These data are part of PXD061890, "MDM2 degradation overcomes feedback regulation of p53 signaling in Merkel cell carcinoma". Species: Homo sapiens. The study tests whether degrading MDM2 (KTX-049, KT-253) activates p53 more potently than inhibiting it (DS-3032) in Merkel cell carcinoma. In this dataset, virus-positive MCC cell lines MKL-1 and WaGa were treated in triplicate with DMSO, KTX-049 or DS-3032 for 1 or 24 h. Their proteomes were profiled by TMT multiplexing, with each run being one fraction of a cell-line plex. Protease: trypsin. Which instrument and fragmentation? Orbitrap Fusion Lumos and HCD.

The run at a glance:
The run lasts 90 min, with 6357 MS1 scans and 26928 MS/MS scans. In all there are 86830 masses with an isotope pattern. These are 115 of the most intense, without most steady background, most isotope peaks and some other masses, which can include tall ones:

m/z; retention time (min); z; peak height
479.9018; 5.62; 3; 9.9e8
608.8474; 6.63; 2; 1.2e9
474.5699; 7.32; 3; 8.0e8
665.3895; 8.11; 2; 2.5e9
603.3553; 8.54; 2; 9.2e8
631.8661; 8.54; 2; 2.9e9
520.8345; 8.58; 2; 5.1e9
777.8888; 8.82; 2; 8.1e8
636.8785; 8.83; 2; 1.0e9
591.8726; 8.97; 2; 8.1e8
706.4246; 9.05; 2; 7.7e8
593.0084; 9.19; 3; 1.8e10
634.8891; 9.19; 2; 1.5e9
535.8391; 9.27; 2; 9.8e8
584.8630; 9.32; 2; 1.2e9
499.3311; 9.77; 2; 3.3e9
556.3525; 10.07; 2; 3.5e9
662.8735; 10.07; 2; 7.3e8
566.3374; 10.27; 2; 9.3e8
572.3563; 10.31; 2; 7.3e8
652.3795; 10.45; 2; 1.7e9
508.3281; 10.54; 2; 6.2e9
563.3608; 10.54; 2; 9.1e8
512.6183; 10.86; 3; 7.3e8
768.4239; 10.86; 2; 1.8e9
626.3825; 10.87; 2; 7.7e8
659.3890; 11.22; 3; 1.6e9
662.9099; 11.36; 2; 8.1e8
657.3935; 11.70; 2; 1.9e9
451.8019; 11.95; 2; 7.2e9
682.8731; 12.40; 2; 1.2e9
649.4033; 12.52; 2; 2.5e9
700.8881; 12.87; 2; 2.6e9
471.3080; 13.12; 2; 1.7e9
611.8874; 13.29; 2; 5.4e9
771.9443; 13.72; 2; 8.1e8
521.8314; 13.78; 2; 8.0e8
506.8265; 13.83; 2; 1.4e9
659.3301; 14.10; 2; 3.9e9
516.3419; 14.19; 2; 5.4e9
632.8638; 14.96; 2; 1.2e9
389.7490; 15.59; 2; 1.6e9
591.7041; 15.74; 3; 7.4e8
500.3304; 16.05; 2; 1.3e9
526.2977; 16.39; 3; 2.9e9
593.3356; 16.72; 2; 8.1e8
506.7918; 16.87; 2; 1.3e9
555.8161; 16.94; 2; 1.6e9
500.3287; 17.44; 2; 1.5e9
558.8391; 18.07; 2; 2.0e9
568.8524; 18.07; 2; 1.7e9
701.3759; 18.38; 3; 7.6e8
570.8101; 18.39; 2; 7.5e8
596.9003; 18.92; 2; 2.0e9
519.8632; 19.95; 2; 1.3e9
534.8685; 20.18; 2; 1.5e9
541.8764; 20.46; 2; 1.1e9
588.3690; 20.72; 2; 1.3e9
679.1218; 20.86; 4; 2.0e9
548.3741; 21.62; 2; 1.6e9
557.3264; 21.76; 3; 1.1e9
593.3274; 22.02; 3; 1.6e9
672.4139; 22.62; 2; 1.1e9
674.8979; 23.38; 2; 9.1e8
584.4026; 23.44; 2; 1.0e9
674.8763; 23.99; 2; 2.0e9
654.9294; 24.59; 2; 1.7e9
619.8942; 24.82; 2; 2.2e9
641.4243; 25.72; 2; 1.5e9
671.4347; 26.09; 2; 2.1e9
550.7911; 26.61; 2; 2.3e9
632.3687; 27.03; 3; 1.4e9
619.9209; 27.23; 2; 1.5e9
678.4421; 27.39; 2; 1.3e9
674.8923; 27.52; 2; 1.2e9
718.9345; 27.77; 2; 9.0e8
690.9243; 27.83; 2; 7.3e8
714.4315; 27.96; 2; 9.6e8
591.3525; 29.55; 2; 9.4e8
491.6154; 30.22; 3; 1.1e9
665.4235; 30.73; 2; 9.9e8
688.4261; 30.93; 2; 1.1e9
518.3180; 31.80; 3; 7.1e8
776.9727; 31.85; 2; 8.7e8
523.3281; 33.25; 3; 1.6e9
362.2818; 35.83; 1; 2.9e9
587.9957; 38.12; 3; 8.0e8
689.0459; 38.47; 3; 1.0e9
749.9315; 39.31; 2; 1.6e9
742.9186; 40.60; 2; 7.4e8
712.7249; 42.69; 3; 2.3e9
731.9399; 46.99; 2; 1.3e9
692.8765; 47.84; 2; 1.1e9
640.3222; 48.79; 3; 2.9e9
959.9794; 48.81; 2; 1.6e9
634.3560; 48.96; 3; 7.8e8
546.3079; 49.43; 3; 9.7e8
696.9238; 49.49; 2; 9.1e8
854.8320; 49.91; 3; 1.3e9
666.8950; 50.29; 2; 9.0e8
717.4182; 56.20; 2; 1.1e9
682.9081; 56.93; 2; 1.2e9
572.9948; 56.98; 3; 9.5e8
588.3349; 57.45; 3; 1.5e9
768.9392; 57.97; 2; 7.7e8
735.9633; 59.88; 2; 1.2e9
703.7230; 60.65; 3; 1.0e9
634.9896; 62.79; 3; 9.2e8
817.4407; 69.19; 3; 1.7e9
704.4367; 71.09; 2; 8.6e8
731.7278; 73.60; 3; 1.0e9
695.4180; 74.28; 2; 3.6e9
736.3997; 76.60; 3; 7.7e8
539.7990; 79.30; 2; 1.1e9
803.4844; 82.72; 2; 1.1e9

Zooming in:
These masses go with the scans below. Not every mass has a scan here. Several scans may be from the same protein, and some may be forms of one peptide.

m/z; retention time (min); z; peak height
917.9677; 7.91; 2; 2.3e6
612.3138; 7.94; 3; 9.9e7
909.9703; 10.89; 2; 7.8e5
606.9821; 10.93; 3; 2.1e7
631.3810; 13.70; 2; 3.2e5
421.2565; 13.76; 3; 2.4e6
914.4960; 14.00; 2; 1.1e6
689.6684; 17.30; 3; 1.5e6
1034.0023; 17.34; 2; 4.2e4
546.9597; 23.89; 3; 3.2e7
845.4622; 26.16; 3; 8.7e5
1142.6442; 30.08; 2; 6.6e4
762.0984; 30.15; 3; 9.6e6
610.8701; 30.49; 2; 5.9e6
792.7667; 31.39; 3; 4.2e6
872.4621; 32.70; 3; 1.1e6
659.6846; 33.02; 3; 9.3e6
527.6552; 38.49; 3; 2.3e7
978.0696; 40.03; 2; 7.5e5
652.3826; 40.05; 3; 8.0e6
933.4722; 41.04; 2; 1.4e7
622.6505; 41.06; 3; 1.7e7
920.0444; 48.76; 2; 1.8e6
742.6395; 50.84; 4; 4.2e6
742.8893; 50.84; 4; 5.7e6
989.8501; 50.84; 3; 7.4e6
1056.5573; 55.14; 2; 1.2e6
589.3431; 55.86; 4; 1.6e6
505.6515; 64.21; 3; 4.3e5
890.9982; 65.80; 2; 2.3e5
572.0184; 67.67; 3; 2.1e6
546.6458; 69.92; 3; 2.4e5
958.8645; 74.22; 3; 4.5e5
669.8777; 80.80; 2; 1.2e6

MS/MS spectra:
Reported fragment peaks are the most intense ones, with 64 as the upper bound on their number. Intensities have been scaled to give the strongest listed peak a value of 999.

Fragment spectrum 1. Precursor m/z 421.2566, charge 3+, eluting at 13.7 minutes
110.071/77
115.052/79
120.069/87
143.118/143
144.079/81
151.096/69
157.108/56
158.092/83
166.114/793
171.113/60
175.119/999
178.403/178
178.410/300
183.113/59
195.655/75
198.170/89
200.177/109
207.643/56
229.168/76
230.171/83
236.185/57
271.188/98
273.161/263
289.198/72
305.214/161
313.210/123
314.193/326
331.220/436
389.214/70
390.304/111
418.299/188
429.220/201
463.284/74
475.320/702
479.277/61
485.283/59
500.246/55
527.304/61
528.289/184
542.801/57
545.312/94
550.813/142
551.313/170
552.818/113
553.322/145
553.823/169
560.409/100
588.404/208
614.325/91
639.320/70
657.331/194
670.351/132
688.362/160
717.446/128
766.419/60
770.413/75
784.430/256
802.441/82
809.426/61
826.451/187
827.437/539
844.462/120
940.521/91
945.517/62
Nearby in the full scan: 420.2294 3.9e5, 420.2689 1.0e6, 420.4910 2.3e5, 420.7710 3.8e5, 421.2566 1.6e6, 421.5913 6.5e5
ID: [+304.2071]-IGLEVDRR
Reliability: 99%
Ion assignments: 175.119 = y(1) +R, 331.220 = y(2) +R, 166.114 = y(2)++, 545.312 = y(4) +VD, 273.161 = y(4)++, 844.462 = y(7) +GLE, 418.299 = b(1) +[+304.2071]-I, 475.320 = b(2) +G, 588.404 = b(3) +L, 717.446 = b(4) +E, 157.108 = y(1)-H2O, 158.092 = y(1)-NH3, 313.210 = y(2)-H2O, 314.193 = y(2)-NH3, 429.220 = y(3)-NH3, 527.304 = y(4)-H2O, 528.289 = y(4)-NH3, 657.331 = y(5)-NH3, 770.413 = y(6)-NH3, 826.451 = y(7)-H2O, 827.437 = y(7)-NH3, 390.304 = a(1), 560.409 = a(3), 143.118 = int(GL-CO), 171.113 = int(GL), 500.246 = int(EVDR), 305.214 = intact tag

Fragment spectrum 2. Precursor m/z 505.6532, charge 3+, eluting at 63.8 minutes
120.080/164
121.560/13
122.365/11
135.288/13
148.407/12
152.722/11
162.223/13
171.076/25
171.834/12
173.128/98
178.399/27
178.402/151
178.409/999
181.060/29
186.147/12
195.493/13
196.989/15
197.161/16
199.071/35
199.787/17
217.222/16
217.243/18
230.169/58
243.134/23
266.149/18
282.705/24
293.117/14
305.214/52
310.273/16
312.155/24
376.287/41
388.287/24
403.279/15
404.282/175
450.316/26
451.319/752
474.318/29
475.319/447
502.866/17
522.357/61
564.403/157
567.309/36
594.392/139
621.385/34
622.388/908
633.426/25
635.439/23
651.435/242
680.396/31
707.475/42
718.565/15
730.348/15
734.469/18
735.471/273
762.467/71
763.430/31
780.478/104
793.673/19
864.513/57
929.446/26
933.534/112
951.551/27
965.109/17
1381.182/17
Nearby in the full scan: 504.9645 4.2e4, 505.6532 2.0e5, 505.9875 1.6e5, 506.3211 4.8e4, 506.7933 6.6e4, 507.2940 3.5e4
ID: [+304.2071]-VAFIESLK[+304.2071]
Reliability: 99%
Ion assignments: 451.319 = y(1) +K[+304.2071], 564.403 = y(2) +L, 282.705 = y(2)++, 651.435 = y(3) +S, 780.478 = y(4) +E, 404.282 = b(1) +[+304.2071]-V, 475.319 = b(2) +A, 622.388 = b(3) +F, 735.471 = b(4) +I, 864.513 = b(5) +E, 951.551 = b(6) +S, 633.426 = y(3)-H2O, 762.467 = y(4)-H2O, 933.534 = b(6)-H2O, 376.287 = a(1), 594.392 = a(3), 707.475 = a(4), 243.134 = int(IE), 120.080 = Imm-F, 305.214 = intact tag

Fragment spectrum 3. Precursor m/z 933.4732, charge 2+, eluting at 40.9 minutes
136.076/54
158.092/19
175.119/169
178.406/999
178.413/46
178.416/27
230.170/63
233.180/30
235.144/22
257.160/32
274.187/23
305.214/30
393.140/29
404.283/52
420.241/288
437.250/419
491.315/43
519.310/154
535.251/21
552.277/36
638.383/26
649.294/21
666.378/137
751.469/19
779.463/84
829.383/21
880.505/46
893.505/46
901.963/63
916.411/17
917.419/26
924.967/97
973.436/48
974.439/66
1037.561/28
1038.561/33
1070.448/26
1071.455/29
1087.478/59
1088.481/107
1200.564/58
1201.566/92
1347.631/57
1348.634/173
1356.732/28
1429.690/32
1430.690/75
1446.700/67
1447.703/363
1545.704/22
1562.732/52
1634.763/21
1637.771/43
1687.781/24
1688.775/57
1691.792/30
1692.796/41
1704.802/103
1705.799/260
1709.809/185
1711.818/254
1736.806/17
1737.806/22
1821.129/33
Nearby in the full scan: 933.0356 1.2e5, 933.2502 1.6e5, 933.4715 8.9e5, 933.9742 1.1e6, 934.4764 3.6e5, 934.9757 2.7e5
ID: [+304.2071]-DVFLNGSYNDYVR
Reliability: 99%
Ion assignments: 175.119 = y(1) +R, 274.187 = y(2) +V, 437.250 = y(3) +Y, 552.277 = y(4) +D, 829.383 = y(6) +YN, 916.411 = y(7) +S, 973.436 = y(8) +G, 1087.478 = y(9) +N, 1200.564 = y(10) +L, 1347.631 = y(11) +F, 1446.700 = y(12) +V, 420.241 = b(1) +[+304.2071]-D, 519.310 = b(2) +V, 666.378 = b(3) +F, 779.463 = b(4) +L, 893.505 = b(5) +N, 1037.561 = b(7) +GS, 1429.690 = b(10) +YND, 158.092 = y(1)-NH3, 257.160 = y(2)-NH3, 535.251 = y(4)-NH3, 649.294 = y(5)-NH3, 1070.448 = y(9)-NH3, 491.315 = a(2), 638.383 = a(3), 751.469 = a(4), 393.140 = int(YND), 136.076 = Imm-Y, 305.214 = intact tag, 1038.561 = b(7) M+1, 1071.455 = y(9)-NH3 M+1

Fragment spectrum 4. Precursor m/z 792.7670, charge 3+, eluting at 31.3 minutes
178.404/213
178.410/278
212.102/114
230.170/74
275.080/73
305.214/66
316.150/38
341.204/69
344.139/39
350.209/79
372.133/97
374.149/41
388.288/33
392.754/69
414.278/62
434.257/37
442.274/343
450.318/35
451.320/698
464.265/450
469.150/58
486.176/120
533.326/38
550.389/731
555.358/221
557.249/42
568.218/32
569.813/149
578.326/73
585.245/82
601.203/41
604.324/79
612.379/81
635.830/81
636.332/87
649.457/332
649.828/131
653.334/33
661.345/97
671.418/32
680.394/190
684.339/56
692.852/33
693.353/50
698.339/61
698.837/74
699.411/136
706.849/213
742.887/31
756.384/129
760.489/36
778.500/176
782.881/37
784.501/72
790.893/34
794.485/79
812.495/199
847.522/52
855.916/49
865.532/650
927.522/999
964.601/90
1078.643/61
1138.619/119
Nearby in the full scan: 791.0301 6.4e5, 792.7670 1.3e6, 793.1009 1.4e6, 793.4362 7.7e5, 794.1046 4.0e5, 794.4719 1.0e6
ID: [+304.2071]-HIGSIDPNC[+57.0215]NVSEVVK[+304.2071]
Reliability: 99%
Ion assignments: 451.320 = y(1) +K[+304.2071], 550.389 = y(2) +V, 649.457 = y(3) +V, 778.500 = y(4) +E, 865.532 = y(5) +S, 964.601 = y(6) +V, 1078.643 = y(7) +N, 442.274 = b(1) +[+304.2071]-H, 555.358 = b(2) +I, 612.379 = b(3) +G, 699.411 = b(4) +S, 350.209 = b(4)++, 812.495 = b(5) +I, 927.522 = b(6) +D, 464.265 = b(6)++, 1138.619 = b(8) +PN, 569.813 = b(8)++, 649.828 = b(9)++ +C[+57.0215], 706.849 = b(10)++ +N, 756.384 = b(11)++ +V, 760.489 = y(4)-H2O, 847.522 = y(5)-H2O, 341.204 = b(4)-H2O++, 794.485 = b(5)-H2O, 698.339 = b(10)-NH3++, 790.893 = b(12)-H2O++, 855.916 = b(13)-NH3++, 414.278 = a(1), 671.418 = a(4), 784.501 = a(5), 212.102 = int(PN), 275.080 = int(NC[+57.0215]), 316.150 = int(SID), 372.133 = int(PNC[+57.0215]), 374.149 = int(C[+57.0215]NV), 486.176 = int(PNC[+57.0215]N), 585.245 = int(PNC[+57.0215]NV), 305.214 = intact tag, 698.837 = b(10)-NH3++ M+1

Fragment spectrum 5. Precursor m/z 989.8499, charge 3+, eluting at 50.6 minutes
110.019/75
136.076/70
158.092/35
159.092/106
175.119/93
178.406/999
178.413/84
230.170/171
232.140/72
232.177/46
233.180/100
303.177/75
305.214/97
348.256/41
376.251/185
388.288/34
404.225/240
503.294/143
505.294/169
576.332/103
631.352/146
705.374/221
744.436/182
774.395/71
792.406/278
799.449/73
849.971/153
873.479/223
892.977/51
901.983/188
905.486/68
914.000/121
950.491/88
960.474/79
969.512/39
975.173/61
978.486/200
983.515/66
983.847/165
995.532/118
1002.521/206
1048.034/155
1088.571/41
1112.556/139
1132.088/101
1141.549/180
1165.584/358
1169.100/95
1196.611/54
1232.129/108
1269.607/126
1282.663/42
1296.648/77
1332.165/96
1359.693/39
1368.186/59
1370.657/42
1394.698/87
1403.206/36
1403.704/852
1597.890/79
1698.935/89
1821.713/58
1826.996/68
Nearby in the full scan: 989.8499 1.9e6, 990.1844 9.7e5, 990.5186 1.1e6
ID: [+304.2071]-AEAESWYQTK[+304.2071]YEELQVTAGR
Reliability: 99%
Ion assignments: 175.119 = y(1) +R, 232.140 = y(2) +G, 303.177 = y(3) +A, 404.225 = y(4) +T, 503.294 = y(5) +V, 631.352 = y(6) +Q, 744.436 = y(7) +L, 873.479 = y(8) +E, 1002.521 = y(9) +E, 1165.584 = y(10) +Y, 1597.890 = y(11) +K[+304.2071], 799.449 = y(11)++, 1698.935 = y(12) +T, 849.971 = y(12)++, 1826.996 = y(13) +Q, 914.000 = y(13)++, 995.532 = y(14)++ +Y, 1088.571 = y(15)++ +W, 1132.088 = y(16)++ +S, 1196.611 = y(17)++ +E, 1232.129 = y(18)++ +A, 1296.648 = y(19)++ +E, 376.251 = b(1) +[+304.2071]-A, 505.294 = b(2) +E, 576.332 = b(3) +A, 705.374 = b(4) +E, 792.406 = b(5) +S, 978.486 = b(6) +W, 1141.549 = b(7) +Y, 1269.607 = b(8) +Q, 1370.657 = b(9) +T, 901.983 = b(10)++ +K[+304.2071], 983.515 = b(11)++ +Y, 1048.034 = b(12)++ +E, 1112.556 = b(13)++ +E, 1169.100 = b(14)++ +L, 1282.663 = b(16)++ +QV, 158.092 = y(1)-NH3, 905.486 = y(13)-NH3++, 774.395 = b(5)-H2O, 960.474 = b(6)-H2O, 892.977 = b(10)-H2O++, 1359.693 = b(18)-H2O++, 348.256 = a(1), 950.491 = a(6), 983.847 = prec-H2O+++, 136.076 = Imm-Y, 159.092 = Imm-W, 305.214 = intact tag

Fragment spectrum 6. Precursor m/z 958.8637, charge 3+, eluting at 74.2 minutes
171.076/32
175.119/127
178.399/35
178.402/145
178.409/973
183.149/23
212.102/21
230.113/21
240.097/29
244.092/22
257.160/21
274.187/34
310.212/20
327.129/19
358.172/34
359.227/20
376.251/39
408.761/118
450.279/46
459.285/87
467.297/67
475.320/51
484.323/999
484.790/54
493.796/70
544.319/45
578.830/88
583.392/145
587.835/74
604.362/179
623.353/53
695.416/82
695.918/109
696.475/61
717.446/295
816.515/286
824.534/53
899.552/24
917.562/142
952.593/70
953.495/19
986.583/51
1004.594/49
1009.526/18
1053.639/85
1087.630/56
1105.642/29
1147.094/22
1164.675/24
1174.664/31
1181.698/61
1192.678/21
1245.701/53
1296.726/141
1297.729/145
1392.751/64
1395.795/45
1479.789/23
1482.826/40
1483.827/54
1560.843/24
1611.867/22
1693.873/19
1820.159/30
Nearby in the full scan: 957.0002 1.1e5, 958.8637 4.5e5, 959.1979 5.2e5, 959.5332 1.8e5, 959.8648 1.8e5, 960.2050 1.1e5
ID: [+304.2071]-AVEIVTSTSAESVDQTQQLVPLVR
Reliability: 99%
Ion assignments: 175.119 = y(1) +R, 274.187 = y(2) +V, 484.323 = y(4) +PL, 583.392 = y(5) +V, 696.475 = y(6) +L, 824.534 = y(7) +Q, 952.593 = y(8) +Q, 1053.639 = y(9) +T, 1181.698 = y(10) +Q, 1296.726 = y(11) +D, 1395.795 = y(12) +V, 1482.826 = y(13) +S, 1611.867 = y(14) +E, 376.251 = b(1) +[+304.2071]-A, 475.320 = b(2) +V, 604.362 = b(3) +E, 717.446 = b(4) +I, 816.515 = b(5) +V, 917.562 = b(6) +T, 1004.594 = b(7) +S, 1105.642 = b(8) +T, 1192.678 = b(9) +S, 1392.751 = b(11) +AE, 1479.789 = b(12) +S, 1693.873 = b(14) +VD, 257.160 = y(2)-NH3, 467.297 = y(4)-NH3, 1164.675 = y(10)-NH3, 899.552 = b(6)-H2O, 986.583 = b(7)-H2O, 1087.630 = b(8)-H2O, 1174.664 = b(9)-H2O, 1245.701 = b(10)-H2O, 1560.843 = b(13)-H2O, 212.102 = int(QT-H2O), 230.113 = int(QT), 244.092 = int(DQ), 310.212 = int(LVP), 358.172 = int(QTQ), 1297.729 = y(11) M+1, 1483.827 = y(13) M+1

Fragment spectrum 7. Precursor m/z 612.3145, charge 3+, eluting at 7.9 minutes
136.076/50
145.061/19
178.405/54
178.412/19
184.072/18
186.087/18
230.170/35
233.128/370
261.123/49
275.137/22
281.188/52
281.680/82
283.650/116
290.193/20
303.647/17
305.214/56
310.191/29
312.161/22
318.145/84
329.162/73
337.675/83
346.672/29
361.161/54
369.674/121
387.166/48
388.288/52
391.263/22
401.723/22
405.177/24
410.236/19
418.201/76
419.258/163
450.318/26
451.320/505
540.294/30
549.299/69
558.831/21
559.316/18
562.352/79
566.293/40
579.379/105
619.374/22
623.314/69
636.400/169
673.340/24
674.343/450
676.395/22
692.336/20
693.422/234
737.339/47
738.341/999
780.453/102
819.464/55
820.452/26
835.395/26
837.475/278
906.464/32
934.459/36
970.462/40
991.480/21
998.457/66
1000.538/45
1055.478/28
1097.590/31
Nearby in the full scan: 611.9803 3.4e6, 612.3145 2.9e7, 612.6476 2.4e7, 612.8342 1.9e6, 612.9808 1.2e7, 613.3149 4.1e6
ID: [+304.2071]-NM[+15.9949]GDPYGSGGQK[+304.2071]
Reliability: 99%
Ion assignments: 451.320 = y(1) +K[+304.2071], 579.379 = y(2) +Q, 290.193 = y(2)++, 636.400 = y(3) +G, 693.422 = y(4) +G, 780.453 = y(5) +S, 837.475 = y(6) +G, 1000.538 = y(7) +Y, 1097.590 = y(8) +P, 549.299 = y(8)++, 419.258 = b(1) +[+304.2071]-N, 566.293 = b(2) +M[+15.9949], 623.314 = b(3) +G, 738.341 = b(4) +D, 835.395 = b(5) +P, 998.457 = b(6) +Y, 1055.478 = b(7) +G, 562.352 = y(2)-NH3, 281.680 = y(2)-NH3++, 619.374 = y(3)-NH3, 310.191 = y(3)-NH3++, 676.395 = y(4)-NH3, 819.464 = y(6)-H2O, 820.452 = y(6)-NH3, 410.236 = y(6)-H2O++, 540.294 = y(8)-H2O++, 559.316 = b(3)-CH4SO, 674.343 = b(4)-CH4SO, 934.459 = b(6)-CH4SO, 991.480 = b(7)-CH4SO, 391.263 = a(1), 970.462 = a(6), 145.061 = int(GS), 186.087 = int(GQ), 233.128 = int(PY-CO), 261.123 = int(PY), 318.145 = int(PYG), 405.177 = int(PYGS), 136.076 = Imm-Y, 305.214 = intact tag

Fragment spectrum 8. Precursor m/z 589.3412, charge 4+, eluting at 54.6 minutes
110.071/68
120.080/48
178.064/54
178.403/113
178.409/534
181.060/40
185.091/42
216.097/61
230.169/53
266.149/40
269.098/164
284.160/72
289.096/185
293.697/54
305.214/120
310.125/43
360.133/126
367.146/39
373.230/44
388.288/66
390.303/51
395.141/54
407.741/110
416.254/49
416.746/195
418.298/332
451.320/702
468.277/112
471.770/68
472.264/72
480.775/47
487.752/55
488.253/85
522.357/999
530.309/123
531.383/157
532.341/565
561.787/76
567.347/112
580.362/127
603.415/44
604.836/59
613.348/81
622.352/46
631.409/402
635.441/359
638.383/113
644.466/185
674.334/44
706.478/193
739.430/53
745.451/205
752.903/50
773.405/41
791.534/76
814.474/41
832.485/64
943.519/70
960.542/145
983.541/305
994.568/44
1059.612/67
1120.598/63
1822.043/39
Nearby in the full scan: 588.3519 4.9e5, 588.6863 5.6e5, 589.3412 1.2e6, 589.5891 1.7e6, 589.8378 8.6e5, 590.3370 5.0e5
ID: [+304.2071]-LNVNSQVTTVC[+57.0215]QALAK[+304.2071]
Reliability: 99%
Ion assignments: 451.320 = y(1) +K[+304.2071], 522.357 = y(2) +A, 635.441 = y(3) +L, 706.478 = y(4) +A, 994.568 = y(6) +C[+57.0215]Q, 418.298 = b(1) +[+304.2071]-L, 532.341 = b(2) +N, 631.409 = b(3) +V, 745.451 = b(4) +N, 832.485 = b(5) +S, 960.542 = b(6) +Q, 1059.612 = b(7) +V, 814.474 = b(5)-H2O, 943.519 = b(6)-NH3, 390.303 = a(1), 603.415 = a(3), 216.097 = int(SQ), 289.096 = int(C[+57.0215]Q), 360.133 = int(C[+57.0215]QA), 305.214 = intact tag

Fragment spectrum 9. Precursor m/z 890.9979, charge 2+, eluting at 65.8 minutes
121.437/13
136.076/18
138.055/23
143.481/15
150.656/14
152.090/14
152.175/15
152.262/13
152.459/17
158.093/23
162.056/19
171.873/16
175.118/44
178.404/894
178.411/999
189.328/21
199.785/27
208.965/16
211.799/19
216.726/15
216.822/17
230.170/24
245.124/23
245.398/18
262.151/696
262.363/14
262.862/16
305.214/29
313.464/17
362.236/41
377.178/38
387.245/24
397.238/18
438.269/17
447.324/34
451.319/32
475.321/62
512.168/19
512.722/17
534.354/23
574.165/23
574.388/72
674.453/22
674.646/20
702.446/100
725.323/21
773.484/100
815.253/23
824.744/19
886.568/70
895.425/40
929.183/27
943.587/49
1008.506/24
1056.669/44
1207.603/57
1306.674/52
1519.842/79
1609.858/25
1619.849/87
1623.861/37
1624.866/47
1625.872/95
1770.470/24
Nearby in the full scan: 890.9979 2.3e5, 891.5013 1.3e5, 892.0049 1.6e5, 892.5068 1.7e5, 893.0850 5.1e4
ID: [+304.2071]-GLVQALGLSNFN[+0.9840]SR
Reliability: 99%
Ion assignments: 175.118 = y(1) +R, 262.151 = y(2) +S, 377.178 = y(3) +N[+0.9840], 725.323 = y(6) +SNF, 895.425 = y(8) +GL, 1008.506 = y(9) +L, 1207.603 = y(11) +QA, 1306.674 = y(12) +V, 362.236 = b(1) +[+304.2071]-G, 475.321 = b(2) +L, 574.388 = b(3) +V, 702.446 = b(4) +Q, 773.484 = b(5) +A, 886.568 = b(6) +L, 943.587 = b(7) +G, 1056.669 = b(8) +L, 1519.842 = b(12), 158.093 = y(1)-NH3, 245.124 = y(2)-NH3, 447.324 = a(2), 674.453 = a(4), 305.214 = intact tag

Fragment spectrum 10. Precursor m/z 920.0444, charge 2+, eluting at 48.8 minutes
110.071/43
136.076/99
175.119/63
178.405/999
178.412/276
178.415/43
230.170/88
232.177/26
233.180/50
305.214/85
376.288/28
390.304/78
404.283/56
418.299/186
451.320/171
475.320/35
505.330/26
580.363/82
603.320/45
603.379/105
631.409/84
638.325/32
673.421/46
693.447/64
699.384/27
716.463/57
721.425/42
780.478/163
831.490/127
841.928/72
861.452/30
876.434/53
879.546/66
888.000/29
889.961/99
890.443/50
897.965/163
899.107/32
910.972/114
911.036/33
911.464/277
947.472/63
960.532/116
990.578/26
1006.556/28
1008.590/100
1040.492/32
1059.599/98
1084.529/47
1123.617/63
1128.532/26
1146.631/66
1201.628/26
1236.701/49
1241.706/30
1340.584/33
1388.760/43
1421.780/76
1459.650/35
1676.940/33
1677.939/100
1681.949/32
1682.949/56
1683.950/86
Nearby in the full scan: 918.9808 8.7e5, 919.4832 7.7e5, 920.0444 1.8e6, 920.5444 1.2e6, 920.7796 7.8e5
ID: [+304.2071]-IGQLDEVSLEK[+304.2071]
Reliability: 99%
Ion assignments: 451.320 = y(1) +K[+304.2071], 580.363 = y(2) +E, 693.447 = y(3) +L, 780.478 = y(4) +S, 879.546 = y(5) +V, 1008.590 = y(6) +E, 1123.617 = y(7) +D, 1236.701 = y(8) +L, 1421.780 = y(10) +GQ, 418.299 = b(1) +[+304.2071]-I, 475.320 = b(2) +G, 603.379 = b(3) +Q, 716.463 = b(4) +L, 831.490 = b(5) +D, 960.532 = b(6) +E, 1059.599 = b(7) +V, 1146.631 = b(8) +S, 1388.760 = b(10) +LE, 990.578 = y(6)-H2O, 1241.706 = b(9)-H2O, 390.304 = a(1), 911.036 = prec-H2O++, 305.214 = intact tag

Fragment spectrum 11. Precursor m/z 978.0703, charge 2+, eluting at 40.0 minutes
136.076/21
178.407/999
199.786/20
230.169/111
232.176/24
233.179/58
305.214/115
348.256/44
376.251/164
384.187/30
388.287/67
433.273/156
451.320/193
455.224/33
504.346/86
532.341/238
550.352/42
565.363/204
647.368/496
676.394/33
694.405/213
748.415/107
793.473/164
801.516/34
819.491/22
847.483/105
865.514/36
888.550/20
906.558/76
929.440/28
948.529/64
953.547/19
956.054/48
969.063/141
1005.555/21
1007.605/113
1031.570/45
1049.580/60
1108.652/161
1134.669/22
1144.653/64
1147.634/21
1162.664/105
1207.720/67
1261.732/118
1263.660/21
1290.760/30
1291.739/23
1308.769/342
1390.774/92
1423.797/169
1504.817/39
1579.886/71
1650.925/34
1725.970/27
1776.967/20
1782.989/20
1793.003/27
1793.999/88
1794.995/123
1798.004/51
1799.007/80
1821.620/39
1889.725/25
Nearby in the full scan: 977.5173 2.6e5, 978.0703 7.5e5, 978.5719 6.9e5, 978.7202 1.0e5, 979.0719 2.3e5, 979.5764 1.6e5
ID: [+304.2071]-AGVN[+0.9840]TVTTLVENK[+304.2071]
Reliability: 99%
Ion assignments: 451.320 = y(1) +K[+304.2071], 565.363 = y(2) +N, 694.405 = y(3) +E, 793.473 = y(4) +V, 906.558 = y(5) +L, 1007.605 = y(6) +T, 1108.652 = y(7) +T, 1207.720 = y(8) +V, 1308.769 = y(9) +T, 1423.797 = y(10) +N[+0.9840], 1579.886 = y(12) +GV, 376.251 = b(1) +[+304.2071]-A, 433.273 = b(2) +G, 532.341 = b(3) +V, 647.368 = b(4) +N[+0.9840], 748.415 = b(5) +T, 847.483 = b(6) +V, 948.529 = b(7) +T, 1049.580 = b(8) +T, 1162.664 = b(9) +L, 1261.732 = b(10) +V, 1390.774 = b(11) +E, 1504.817 = b(12) +N, 676.394 = y(3)-H2O, 888.550 = y(5)-H2O, 1290.760 = y(9)-H2O, 1291.739 = y(9)-NH3, 1031.570 = b(8)-H2O, 1144.653 = b(9)-H2O, 348.256 = a(1), 504.346 = a(3), 819.491 = a(6), 1134.669 = a(9), 969.063 = prec-H2O++, 305.214 = intact tag

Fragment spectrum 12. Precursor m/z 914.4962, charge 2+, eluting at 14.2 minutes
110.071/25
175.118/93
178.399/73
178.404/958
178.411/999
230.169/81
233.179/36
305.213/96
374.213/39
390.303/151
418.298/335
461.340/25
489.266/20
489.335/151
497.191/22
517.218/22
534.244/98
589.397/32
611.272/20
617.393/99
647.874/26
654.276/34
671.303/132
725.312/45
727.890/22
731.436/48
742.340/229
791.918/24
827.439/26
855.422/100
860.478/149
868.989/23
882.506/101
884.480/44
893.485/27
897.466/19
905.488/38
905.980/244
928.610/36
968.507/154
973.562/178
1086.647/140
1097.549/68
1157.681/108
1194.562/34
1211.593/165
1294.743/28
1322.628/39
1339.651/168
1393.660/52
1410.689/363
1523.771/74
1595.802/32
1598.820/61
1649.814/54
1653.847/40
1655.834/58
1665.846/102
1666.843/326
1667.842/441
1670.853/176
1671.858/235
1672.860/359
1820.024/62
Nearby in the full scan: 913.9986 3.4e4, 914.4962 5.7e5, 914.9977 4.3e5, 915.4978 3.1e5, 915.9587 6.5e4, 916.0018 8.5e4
ID: [+304.2071]-LAQNELIAHC[+57.0215]QAR
Reliability: 99%
Ion assignments: 175.118 = y(1) +R, 374.213 = y(3) +QA, 534.244 = y(4) +C[+57.0215], 671.303 = y(5) +H, 742.340 = y(6) +A, 855.422 = y(7) +I, 968.507 = y(8) +L, 1097.549 = y(9) +E, 1211.593 = y(10) +N, 1339.651 = y(11) +Q, 1410.689 = y(12) +A, 418.298 = b(1) +[+304.2071]-L, 489.335 = b(2) +A, 617.393 = b(3) +Q, 731.436 = b(4) +N, 860.478 = b(5) +E, 973.562 = b(6) +L, 1086.647 = b(7) +I, 1157.681 = b(8) +A, 1294.743 = b(9) +H, 647.874 = b(9)++, 727.890 = b(10)++ +C[+57.0215], 791.918 = b(11)++ +Q, 827.439 = b(12)++ +A, 517.218 = y(4)-NH3, 654.276 = y(5)-NH3, 725.312 = y(6)-NH3, 1194.562 = y(10)-NH3, 1322.628 = y(11)-NH3, 1393.660 = y(12)-NH3, 390.303 = a(1), 461.340 = a(2), 589.397 = a(3), 905.488 = prec-H2O++, 905.980 = prec-NH3++, 497.191 = int(AHC[+57.0215]Q), 110.071 = Imm-H, 305.213 = intact tag

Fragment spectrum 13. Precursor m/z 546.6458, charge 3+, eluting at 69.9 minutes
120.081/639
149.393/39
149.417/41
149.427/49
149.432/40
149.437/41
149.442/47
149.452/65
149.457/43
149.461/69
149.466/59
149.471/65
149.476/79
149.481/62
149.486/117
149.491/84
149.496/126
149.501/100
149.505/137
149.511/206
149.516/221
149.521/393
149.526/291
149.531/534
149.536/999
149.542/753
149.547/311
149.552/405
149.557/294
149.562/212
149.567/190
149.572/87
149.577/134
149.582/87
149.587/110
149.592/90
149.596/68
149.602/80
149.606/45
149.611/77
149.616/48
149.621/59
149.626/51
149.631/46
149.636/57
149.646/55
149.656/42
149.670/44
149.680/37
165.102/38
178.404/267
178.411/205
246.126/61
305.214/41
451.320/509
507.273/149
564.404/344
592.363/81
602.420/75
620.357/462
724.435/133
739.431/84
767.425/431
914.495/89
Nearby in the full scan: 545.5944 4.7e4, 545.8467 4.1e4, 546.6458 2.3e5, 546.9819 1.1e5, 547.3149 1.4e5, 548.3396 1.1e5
ID: [+304.2071]-DSLFFC[+57.0215]LK[+304.2071]
Reliability: 99%
Ion assignments: 451.320 = y(1) +K[+304.2071], 564.404 = y(2) +L, 724.435 = y(3) +C[+57.0215], 507.273 = b(2) +[+304.2071]-DS, 620.357 = b(3) +L, 767.425 = b(4) +F, 914.495 = b(5) +F, 592.363 = a(3), 739.431 = a(4), 120.081 = Imm-F, 305.214 = intact tag

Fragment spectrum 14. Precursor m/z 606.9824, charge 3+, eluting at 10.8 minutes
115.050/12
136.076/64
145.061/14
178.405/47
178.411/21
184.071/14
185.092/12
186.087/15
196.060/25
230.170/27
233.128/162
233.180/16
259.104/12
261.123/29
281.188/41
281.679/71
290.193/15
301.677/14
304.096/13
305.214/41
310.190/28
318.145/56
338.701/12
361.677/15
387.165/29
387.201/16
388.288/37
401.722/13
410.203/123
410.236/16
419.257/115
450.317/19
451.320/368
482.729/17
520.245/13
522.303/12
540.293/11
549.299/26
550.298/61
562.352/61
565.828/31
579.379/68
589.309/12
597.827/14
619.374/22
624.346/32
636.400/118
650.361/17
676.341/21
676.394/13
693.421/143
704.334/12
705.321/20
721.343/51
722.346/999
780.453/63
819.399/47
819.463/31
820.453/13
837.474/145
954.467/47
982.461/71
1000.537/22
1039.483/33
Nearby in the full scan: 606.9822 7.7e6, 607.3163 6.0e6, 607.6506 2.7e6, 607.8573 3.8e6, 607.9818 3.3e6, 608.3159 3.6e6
Relative to scan 7, the neutral mass is about 16.00 Da lighter. Recurring here: scan 7's y(2), y(2)++, y(3), y(4), y(5), y(6), y(7) and y(8)++. Shifted by that mass: scan 7's b(2) to 550.298, b(4) to 722.346, b(5) to 819.399, b(6) to 982.461, b(7) to 1039.483.
ID: [+304.2071]-NMGDPYGSGGQK[+304.2071]
Reliability: 99%
Ion assignments: 451.320 = y(1) +K[+304.2071], 579.379 = y(2) +Q, 290.193 = y(2)++, 636.400 = y(3) +G, 693.421 = y(4) +G, 780.453 = y(5) +S, 837.474 = y(6) +G, 1000.537 = y(7) +Y, 549.299 = y(8)++ +P, 419.257 = b(1) +[+304.2071]-N, 550.298 = b(2) +M, 722.346 = b(4) +GD, 819.399 = b(5) +P, 982.461 = b(6) +Y, 1039.483 = b(7) +G, 562.352 = y(2)-NH3, 281.679 = y(2)-NH3++, 619.374 = y(3)-NH3, 310.190 = y(3)-NH3++, 676.394 = y(4)-NH3, 338.701 = y(4)-NH3++, 819.463 = y(6)-H2O, 820.453 = y(6)-NH3, 410.236 = y(6)-H2O++, 540.293 = y(8)-H2O++, 589.309 = b(3)-H2O, 704.334 = b(4)-H2O, 705.321 = b(4)-NH3, 522.303 = a(2), 954.467 = a(6), 115.050 = int(GG), 145.061 = int(GS), 186.087 = int(GQ), 233.128 = int(PY-CO), 259.104 = int(GSGG), 261.123 = int(PY), 304.096 = int(MGD), 318.145 = int(PYG), 136.076 = Imm-Y, 305.214 = intact tag

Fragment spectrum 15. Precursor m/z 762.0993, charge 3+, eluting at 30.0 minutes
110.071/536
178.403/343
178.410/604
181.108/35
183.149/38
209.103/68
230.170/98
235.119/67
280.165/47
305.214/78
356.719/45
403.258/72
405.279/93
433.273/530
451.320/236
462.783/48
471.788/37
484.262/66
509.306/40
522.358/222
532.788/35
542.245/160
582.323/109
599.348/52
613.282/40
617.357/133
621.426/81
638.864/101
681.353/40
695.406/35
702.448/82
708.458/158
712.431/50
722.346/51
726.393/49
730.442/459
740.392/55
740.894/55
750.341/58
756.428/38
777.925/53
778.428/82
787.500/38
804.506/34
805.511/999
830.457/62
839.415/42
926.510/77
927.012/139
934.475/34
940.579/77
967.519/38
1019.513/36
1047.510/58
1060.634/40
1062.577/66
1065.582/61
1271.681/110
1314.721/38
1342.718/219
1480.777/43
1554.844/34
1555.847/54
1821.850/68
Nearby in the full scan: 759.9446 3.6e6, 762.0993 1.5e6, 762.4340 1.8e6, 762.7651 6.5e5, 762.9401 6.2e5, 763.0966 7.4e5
ID: [+304.2071]-QPSLPLSEDAHPSVAK[+304.2071]
Reliability: 99%
Ion assignments: 451.320 = y(1) +K[+304.2071], 522.358 = y(2) +A, 621.426 = y(3) +V, 708.458 = y(4) +S, 805.511 = y(5) +P, 403.258 = y(5)++, 471.788 = y(6)++ +H, 1554.844 = y(12), 777.925 = y(12)++, 926.510 = y(15)++ +PSL, 433.273 = b(1) +[+304.2071]-Q, 617.357 = b(3) +PS, 730.442 = b(4) +L, 940.579 = b(6) +PL, 1271.681 = b(9) +SED, 1342.718 = b(10) +A, 740.392 = b(11)++ +H, 787.500 = y(5)-H2O, 462.783 = y(6)-H2O++, 599.348 = b(3)-H2O, 712.431 = b(4)-H2O, 405.279 = a(1), 702.448 = a(4), 1314.721 = a(10), 756.428 = prec-NH3+++, 181.108 = int(AH-CO), 209.103 = int(AH), 235.119 = int(HP), 542.245 = int(PLSED), 613.282 = int(PLSEDA), 110.071 = Imm-H, 305.214 = intact tag, 740.894 = b(11)++ M+1, 778.428 = y(12)++ M+1, 927.012 = y(15)++ M+1, 1555.847 = y(12) M+1

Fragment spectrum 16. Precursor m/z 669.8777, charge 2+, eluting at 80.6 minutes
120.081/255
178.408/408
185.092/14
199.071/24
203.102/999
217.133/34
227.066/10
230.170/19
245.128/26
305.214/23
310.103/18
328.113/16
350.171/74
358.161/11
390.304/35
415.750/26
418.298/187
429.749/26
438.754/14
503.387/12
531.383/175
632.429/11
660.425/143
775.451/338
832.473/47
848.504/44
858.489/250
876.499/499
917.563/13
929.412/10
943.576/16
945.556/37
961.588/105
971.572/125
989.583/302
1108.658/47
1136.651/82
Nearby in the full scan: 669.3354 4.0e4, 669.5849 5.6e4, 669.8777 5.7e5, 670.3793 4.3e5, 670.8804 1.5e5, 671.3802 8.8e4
ID: [+304.2071]-LLEDTLFPS
Reliability: 99%
Ion assignments: 203.102 = y(2) +PS, 350.171 = y(3) +F, 418.298 = b(1) +[+304.2071]-L, 531.383 = b(2) +L, 660.425 = b(3) +E, 775.451 = b(4) +D, 876.499 = b(5) +T, 989.583 = b(6) +L, 1136.651 = b(7) +F, 185.092 = y(2)-H2O, 858.489 = b(5)-H2O, 971.572 = b(6)-H2O, 390.304 = a(1), 503.387 = a(2), 632.429 = a(3), 848.504 = a(5), 961.588 = a(6), 1108.658 = a(7), 217.133 = int(FP-CO), 245.128 = int(FP), 358.161 = int(LED), 120.081 = Imm-F, 305.214 = intact tag

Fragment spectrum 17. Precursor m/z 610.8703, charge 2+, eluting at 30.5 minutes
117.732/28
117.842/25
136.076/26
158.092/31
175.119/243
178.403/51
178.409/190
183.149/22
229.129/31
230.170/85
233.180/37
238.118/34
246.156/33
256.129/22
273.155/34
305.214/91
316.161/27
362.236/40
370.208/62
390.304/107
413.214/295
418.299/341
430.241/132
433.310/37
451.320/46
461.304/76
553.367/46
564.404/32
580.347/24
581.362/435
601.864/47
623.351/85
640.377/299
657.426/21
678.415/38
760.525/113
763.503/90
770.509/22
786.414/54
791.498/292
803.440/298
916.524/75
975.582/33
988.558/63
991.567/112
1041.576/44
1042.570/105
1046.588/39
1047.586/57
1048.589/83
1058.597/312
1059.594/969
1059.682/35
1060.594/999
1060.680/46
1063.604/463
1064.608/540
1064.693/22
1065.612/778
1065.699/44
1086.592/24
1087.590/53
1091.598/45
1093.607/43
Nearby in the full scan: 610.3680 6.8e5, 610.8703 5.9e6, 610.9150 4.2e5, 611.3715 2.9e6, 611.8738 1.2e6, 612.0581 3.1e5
ID: [+304.2071]-LYPLPSAR
Reliability: 99%
Ion assignments: 175.119 = y(1) +R, 246.156 = y(2) +A, 430.241 = y(4) +PS, 640.377 = y(6) +PL, 803.440 = y(7) +Y, 418.299 = b(1) +[+304.2071]-L, 581.362 = b(2) +Y, 678.415 = b(3) +P, 791.498 = b(4) +L, 975.582 = b(6) +PS, 158.092 = y(1)-NH3, 229.129 = y(2)-NH3, 316.161 = y(3)-NH3, 413.214 = y(4)-NH3, 623.351 = y(6)-NH3, 786.414 = y(7)-NH3, 390.304 = a(1), 553.367 = a(2), 763.503 = a(4), 601.864 = prec-H2O++, 238.118 = int(PSA-H2O), 256.129 = int(PSA), 136.076 = Imm-Y, 305.214 = intact tag

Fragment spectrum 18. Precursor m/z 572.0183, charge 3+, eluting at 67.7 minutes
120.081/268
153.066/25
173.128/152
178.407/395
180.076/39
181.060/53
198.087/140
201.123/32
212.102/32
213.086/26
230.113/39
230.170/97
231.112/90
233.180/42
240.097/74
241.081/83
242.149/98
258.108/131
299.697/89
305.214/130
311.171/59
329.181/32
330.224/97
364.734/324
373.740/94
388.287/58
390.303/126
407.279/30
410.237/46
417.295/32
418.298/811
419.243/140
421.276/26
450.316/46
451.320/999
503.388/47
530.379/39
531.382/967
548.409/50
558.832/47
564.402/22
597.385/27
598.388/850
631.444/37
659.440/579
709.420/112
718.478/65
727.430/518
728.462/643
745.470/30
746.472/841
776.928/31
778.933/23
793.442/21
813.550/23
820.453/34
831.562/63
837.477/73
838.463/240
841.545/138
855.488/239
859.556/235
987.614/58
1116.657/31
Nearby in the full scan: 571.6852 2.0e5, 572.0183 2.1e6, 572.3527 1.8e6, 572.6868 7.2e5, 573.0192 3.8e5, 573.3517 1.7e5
ID: [+304.2071]-LIQSLQEFK[+304.2071]
Reliability: 99%
Ion assignments: 451.320 = y(1) +K[+304.2071], 598.388 = y(2) +F, 299.697 = y(2)++, 727.430 = y(3) +E, 855.488 = y(4) +Q, 418.298 = b(1) +[+304.2071]-L, 531.382 = b(2) +I, 659.440 = b(3) +Q, 746.472 = b(4) +S, 859.556 = b(5) +L, 987.614 = b(6) +Q, 1116.657 = b(7) +E, 709.420 = y(3)-H2O, 837.477 = y(4)-H2O, 838.463 = y(4)-NH3, 419.243 = y(4)-H2O++, 728.462 = b(4)-H2O, 841.545 = b(5)-H2O, 390.303 = a(1), 503.388 = a(2), 631.444 = a(3), 718.478 = a(4), 831.562 = a(5), 173.128 = int(SL-CO), 201.123 = int(SL), 230.113 = int(QE-CO), 240.097 = int(QE-H2O), 242.149 = int(IQ), 258.108 = int(QE), 311.171 = int(IQS-H2O), 329.181 = int(IQS), 120.081 = Imm-F, 305.214 = intact tag

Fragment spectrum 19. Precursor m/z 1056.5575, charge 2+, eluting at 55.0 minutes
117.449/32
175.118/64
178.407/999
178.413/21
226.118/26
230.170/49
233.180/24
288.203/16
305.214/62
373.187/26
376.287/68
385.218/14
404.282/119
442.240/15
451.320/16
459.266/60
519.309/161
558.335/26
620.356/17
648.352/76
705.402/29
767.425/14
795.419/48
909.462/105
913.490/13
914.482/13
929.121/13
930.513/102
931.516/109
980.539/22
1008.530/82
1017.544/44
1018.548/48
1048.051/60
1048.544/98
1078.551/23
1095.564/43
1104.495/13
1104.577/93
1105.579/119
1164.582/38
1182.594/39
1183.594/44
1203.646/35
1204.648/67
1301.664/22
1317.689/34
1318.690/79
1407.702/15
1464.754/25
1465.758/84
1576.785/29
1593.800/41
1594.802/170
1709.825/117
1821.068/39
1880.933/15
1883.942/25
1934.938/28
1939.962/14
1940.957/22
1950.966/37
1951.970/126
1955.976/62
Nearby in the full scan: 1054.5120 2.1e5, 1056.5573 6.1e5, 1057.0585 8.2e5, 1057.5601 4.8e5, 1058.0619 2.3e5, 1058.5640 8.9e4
ID: [+304.2071]-VDEFNVSSPQFVGNLR
Reliability: 99%
Ion assignments: 175.118 = y(1) +R, 288.203 = y(2) +L, 459.266 = y(4) +GN, 558.335 = y(5) +V, 705.402 = y(6) +F, 930.513 = y(8) +PQ, 1017.544 = y(9) +S, 1104.577 = y(10) +S, 1203.646 = y(11) +V, 1317.689 = y(12) +N, 1464.754 = y(13) +F, 1593.800 = y(14) +E, 404.282 = b(1) +[+304.2071]-V, 519.309 = b(2) +D, 648.352 = b(3) +E, 795.419 = b(4) +F, 909.462 = b(5) +N, 1008.530 = b(6) +V, 1095.564 = b(7) +S, 1182.594 = b(8) +S, 1407.702 = b(10) +PQ, 385.218 = y(3)-NH3, 442.240 = y(4)-NH3, 913.490 = y(8)-NH3, 1576.785 = y(14)-NH3, 1164.582 = b(8)-H2O, 376.287 = a(1), 620.356 = a(3), 767.425 = a(4), 980.539 = a(6), 373.187 = int(PQF), 305.214 = intact tag, 931.516 = y(8) M+1, 1018.548 = y(9) M+1, 1105.579 = y(10) M+1, 1183.594 = b(8) M+1

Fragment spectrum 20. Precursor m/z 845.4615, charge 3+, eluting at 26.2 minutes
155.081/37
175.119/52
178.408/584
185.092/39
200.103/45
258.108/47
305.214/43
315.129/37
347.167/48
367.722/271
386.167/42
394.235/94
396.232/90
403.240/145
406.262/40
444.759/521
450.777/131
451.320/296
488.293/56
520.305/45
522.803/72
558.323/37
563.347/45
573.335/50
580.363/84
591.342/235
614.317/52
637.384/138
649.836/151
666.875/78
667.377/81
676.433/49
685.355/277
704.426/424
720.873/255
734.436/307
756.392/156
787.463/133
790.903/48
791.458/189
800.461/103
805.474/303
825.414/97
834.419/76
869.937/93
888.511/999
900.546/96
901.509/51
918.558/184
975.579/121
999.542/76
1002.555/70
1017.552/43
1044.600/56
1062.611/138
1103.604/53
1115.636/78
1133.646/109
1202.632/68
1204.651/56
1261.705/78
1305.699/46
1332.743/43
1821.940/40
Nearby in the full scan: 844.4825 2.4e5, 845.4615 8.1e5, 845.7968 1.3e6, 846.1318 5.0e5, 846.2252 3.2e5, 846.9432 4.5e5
ID: [+304.2071]-TNAITLGSAQAGQEPGPGEK[+304.2071]
Reliability: 99%
Ion assignments: 451.320 = y(1) +K[+304.2071], 580.363 = y(2) +E, 637.384 = y(3) +G, 734.436 = y(4) +P, 367.722 = y(4)++, 791.458 = y(5) +G, 396.232 = y(5)++, 888.511 = y(6) +P, 444.759 = y(6)++, 1017.552 = y(7) +E, 1202.632 = y(9) +GQ, 406.262 = b(1) +[+304.2071]-T, 520.305 = b(2) +N, 591.342 = b(3) +A, 704.426 = b(4) +I, 805.474 = b(5) +T, 918.558 = b(6) +L, 975.579 = b(7) +G, 1062.611 = b(8) +S, 1133.646 = b(9) +A, 1261.705 = b(10) +Q, 1332.743 = b(11) +A, 999.542 = y(7)-H2O, 573.335 = b(3)-H2O, 787.463 = b(5)-H2O, 900.546 = b(6)-H2O, 1044.600 = b(8)-H2O, 1115.636 = b(9)-H2O, 563.347 = a(3), 676.433 = a(4), 155.081 = int(PG), 200.103 = int(AQ), 258.108 = int(QE), 315.129 = int(GQE), 386.167 = int(AGQE), 305.214 = intact tag

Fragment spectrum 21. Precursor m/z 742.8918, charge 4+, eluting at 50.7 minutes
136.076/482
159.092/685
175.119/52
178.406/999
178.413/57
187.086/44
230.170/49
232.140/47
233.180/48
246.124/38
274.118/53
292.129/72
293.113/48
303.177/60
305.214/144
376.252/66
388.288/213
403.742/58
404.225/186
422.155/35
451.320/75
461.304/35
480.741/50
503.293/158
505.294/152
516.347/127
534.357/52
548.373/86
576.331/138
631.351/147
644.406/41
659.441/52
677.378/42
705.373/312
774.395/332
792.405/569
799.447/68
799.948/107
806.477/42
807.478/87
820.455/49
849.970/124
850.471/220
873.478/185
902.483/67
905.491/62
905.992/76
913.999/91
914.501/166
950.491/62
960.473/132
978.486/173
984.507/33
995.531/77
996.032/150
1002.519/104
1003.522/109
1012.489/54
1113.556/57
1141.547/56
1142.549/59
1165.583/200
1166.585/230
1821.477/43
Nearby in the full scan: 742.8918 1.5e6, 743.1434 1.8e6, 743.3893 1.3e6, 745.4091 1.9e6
ID: [+304.2071]-AEAESWYQTK[+304.2071]YEELQVTAGR picked at isotope +1
Reliability: 99%
Ion assignments: 175.119 = y(1) +R, 232.140 = y(2) +G, 303.177 = y(3) +A, 404.225 = y(4) +T, 503.293 = y(5) +V, 631.351 = y(6) +Q, 873.478 = y(8) +EL, 1002.519 = y(9) +E, 1165.583 = y(10) +Y, 799.447 = y(11)++ +K[+304.2071], 849.970 = y(12)++ +T, 913.999 = y(13)++ +Q, 995.531 = y(14)++ +Y, 376.252 = b(1) +[+304.2071]-A, 505.294 = b(2) +E, 576.331 = b(3) +A, 705.373 = b(4) +E, 792.405 = b(5) +S, 978.486 = b(6) +W, 1141.547 = b(7) +Y, 984.507 = y(9)-H2O, 905.491 = y(13)-NH3++, 774.395 = b(5)-H2O, 960.473 = b(6)-H2O, 677.378 = a(4), 950.491 = a(6), 1113.556 = a(7), 246.124 = int(SW-CO), 274.118 = int(SW), 292.129 = int(YQ), 293.113 = int(YE), 422.155 = int(YEE), 516.347 = int(TK[+304.2071]-H2O), 534.357 = int(TK[+304.2071]), 136.076 = Imm-Y, 159.092 = Imm-W, 305.214 = intact tag, 799.948 = y(11)++ M+1, 850.471 = y(12)++ M+1, 905.992 = y(13)-NH3++ M+1, 914.501 = y(13)++ M+1, 996.032 = y(14)++ M+1, 1003.522 = y(9) M+1, 1142.549 = b(7) M+1, 1166.585 = y(10) M+1

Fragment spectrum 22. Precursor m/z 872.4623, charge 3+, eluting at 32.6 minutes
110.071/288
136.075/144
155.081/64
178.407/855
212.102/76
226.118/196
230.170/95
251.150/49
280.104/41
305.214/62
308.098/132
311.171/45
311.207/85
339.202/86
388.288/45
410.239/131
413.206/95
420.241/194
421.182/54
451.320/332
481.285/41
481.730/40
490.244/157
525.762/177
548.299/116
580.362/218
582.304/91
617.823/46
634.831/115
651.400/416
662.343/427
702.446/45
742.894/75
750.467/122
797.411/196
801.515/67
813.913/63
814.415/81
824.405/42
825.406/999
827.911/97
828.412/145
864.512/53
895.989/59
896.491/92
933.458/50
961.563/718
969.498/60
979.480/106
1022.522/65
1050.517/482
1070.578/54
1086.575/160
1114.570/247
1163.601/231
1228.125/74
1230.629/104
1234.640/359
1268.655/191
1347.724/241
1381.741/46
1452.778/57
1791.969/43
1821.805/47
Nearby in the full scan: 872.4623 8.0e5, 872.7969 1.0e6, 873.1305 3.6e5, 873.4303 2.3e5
ID: none found

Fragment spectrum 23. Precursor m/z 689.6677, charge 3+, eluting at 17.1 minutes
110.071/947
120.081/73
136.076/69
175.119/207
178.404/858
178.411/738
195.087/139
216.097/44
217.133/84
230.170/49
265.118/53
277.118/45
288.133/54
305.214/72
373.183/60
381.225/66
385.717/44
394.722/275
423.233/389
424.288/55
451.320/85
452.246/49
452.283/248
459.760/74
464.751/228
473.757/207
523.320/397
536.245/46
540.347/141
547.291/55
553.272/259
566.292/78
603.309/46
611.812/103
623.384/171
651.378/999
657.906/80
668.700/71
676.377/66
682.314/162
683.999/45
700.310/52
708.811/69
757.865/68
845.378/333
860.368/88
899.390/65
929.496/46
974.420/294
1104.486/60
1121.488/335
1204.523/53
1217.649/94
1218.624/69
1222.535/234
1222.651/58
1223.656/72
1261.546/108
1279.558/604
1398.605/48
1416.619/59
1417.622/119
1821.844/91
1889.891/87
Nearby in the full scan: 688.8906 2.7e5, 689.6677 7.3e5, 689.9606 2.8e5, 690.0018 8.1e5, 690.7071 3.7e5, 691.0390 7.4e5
ID: [+304.2071]-FAQHGTFEYEYSQR
Reliability: 99%
Ion assignments: 175.119 = y(1) +R, 553.272 = y(4) +YSQ, 682.314 = y(5) +E, 845.378 = y(6) +Y, 974.420 = y(7) +E, 1121.488 = y(8) +F, 1222.535 = y(9) +T, 1279.558 = y(10) +G, 1416.619 = y(11) +H, 708.811 = y(11)++, 452.283 = b(1) +[+304.2071]-F, 523.320 = b(2) +A, 651.378 = b(3) +Q, 394.722 = b(4)++ +H, 423.233 = b(5)++ +G, 473.757 = b(6)++ +T, 547.291 = b(7)++ +F, 611.812 = b(8)++ +E, 757.865 = b(10)++ +YE, 373.183 = y(3)-NH3, 536.245 = y(4)-NH3, 1204.523 = y(9)-H2O, 1261.546 = y(10)-H2O, 1398.605 = y(11)-H2O, 385.717 = b(4)-H2O++, 464.751 = b(6)-H2O++, 424.288 = a(1), 623.384 = a(3), 683.999 = prec-NH3+++, 195.087 = int(HG), 216.097 = int(SQ), 277.118 = int(FE), 110.071 = Imm-H, 120.081 = Imm-F, 136.076 = Imm-Y, 305.214 = intact tag

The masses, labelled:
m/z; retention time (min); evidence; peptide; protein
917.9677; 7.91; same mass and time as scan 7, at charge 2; [+304.2071]-NM[+15.9949]GDPYGSGGQK[+304.2071]; SFPQ
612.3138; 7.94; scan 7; [+304.2071]-NM[+15.9949]GDPYGSGGQK[+304.2071]; SFPQ
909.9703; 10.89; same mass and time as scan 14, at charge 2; [+304.2071]-NMGDPYGSGGQK[+304.2071]; SFPQ
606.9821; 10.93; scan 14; [+304.2071]-NMGDPYGSGGQK[+304.2071]; SFPQ
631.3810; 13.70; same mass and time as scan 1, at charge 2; [+304.2071]-IGLEVDRR; YTHDC1
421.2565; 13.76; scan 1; [+304.2071]-IGLEVDRR; YTHDC1
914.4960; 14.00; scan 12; [+304.2071]-LAQNELIAHC[+57.0215]QAR; AKR1A1
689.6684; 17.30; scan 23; [+304.2071]-FAQHGTFEYEYSQR; SFPQ
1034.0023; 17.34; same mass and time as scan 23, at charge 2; [+304.2071]-FAQHGTFEYEYSQR; SFPQ
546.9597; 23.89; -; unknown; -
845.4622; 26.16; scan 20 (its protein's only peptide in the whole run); [+304.2071]-TNAITLGSAQAGQEPGPGEK[+304.2071]; RAB25 (rests on one peptide)
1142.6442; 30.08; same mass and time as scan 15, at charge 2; [+304.2071]-QPSLPLSEDAHPSVAK[+304.2071]; BAG5
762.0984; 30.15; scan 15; [+304.2071]-QPSLPLSEDAHPSVAK[+304.2071]; BAG5
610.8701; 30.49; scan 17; [+304.2071]-LYPLPSAR; DNAJB14
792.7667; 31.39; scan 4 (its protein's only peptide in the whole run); [+304.2071]-HIGSIDPNC[+57.0215]NVSEVVK[+304.2071]; PDK2 (rests on one peptide)
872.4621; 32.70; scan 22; unknown; -
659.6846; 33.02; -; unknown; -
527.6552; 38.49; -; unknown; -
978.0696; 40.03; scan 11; [+304.2071]-AGVN[+0.9840]TVTTLVENK[+304.2071]; RPL7A
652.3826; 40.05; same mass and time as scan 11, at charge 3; [+304.2071]-AGVN[+0.9840]TVTTLVENK[+304.2071]; RPL7A
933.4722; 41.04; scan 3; [+304.2071]-DVFLNGSYNDYVR; YTHDC1
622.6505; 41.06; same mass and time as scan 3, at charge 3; [+304.2071]-DVFLNGSYNDYVR; YTHDC1
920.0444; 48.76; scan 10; [+304.2071]-IGQLDEVSLEK[+304.2071]; BAG5
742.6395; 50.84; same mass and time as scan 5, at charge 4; [+304.2071]-AEAESWYQTK[+304.2071]YEELQVTAGR; KRT6A (or a close relative)
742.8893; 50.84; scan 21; [+304.2071]-AEAESWYQTK[+304.2071]YEELQVTAGR picked at isotope +1; KRT6A (or a close relative)
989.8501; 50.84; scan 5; [+304.2071]-AEAESWYQTK[+304.2071]YEELQVTAGR; KRT6A (or a close relative)
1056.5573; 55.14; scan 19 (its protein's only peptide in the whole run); [+304.2071]-VDEFNVSSPQFVGNLR; CCNH (rests on one peptide)
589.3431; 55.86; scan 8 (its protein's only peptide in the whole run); [+304.2071]-LNVNSQVTTVC[+57.0215]QALAK[+304.2071]; PPT1 (rests on one peptide)
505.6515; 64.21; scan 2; [+304.2071]-VAFIESLK[+304.2071]; FANCA
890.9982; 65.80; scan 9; [+304.2071]-GLVQALGLSNFN[+0.9840]SR; AKR1A1
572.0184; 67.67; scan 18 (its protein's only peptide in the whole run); [+304.2071]-LIQSLQEFK[+304.2071]; TCEAL9 (rests on one peptide)
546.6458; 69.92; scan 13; [+304.2071]-DSLFFC[+57.0215]LK[+304.2071]; FANCA
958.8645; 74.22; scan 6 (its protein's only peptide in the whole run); [+304.2071]-AVEIVTSTSAESVDQTQQLVPLVR; ZNF638 (rests on one peptide)
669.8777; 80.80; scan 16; [+304.2071]-LLEDTLFPS; CHAMP1

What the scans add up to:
- Scans 1 and 3: 2 peptides of YTH domain-containing protein 1 (YTHDC1, Q96MU7). These scans cover residues 155-162 and 582-594 of its 727 residues.
- Scans 2 and 13: 2 peptides of Fanconi anemia group A protein (FANCA, O15360). These scans cover residues 601-608 and 828-835 of its 1455 residues.
- Scans 7, 14 and 23: 2 peptides of Splicing factor, proline- and glutamine-rich (SFPQ, P23246). These scans cover residues 480-493 and 619-630 of its 707 residues.
- Scans 9 and 12: 2 peptides of Aldo-keto reductase family 1 member A1 (AKR1A1, P14550). These scans cover residues 154-167 and 191-203 of its 325 residues.
- Scans 10 and 15: 2 peptides of BAG family molecular chaperone regulator 5 (BAG5, Q9UL15). These scans cover residues 170-185 and 314-324 of its 447 residues.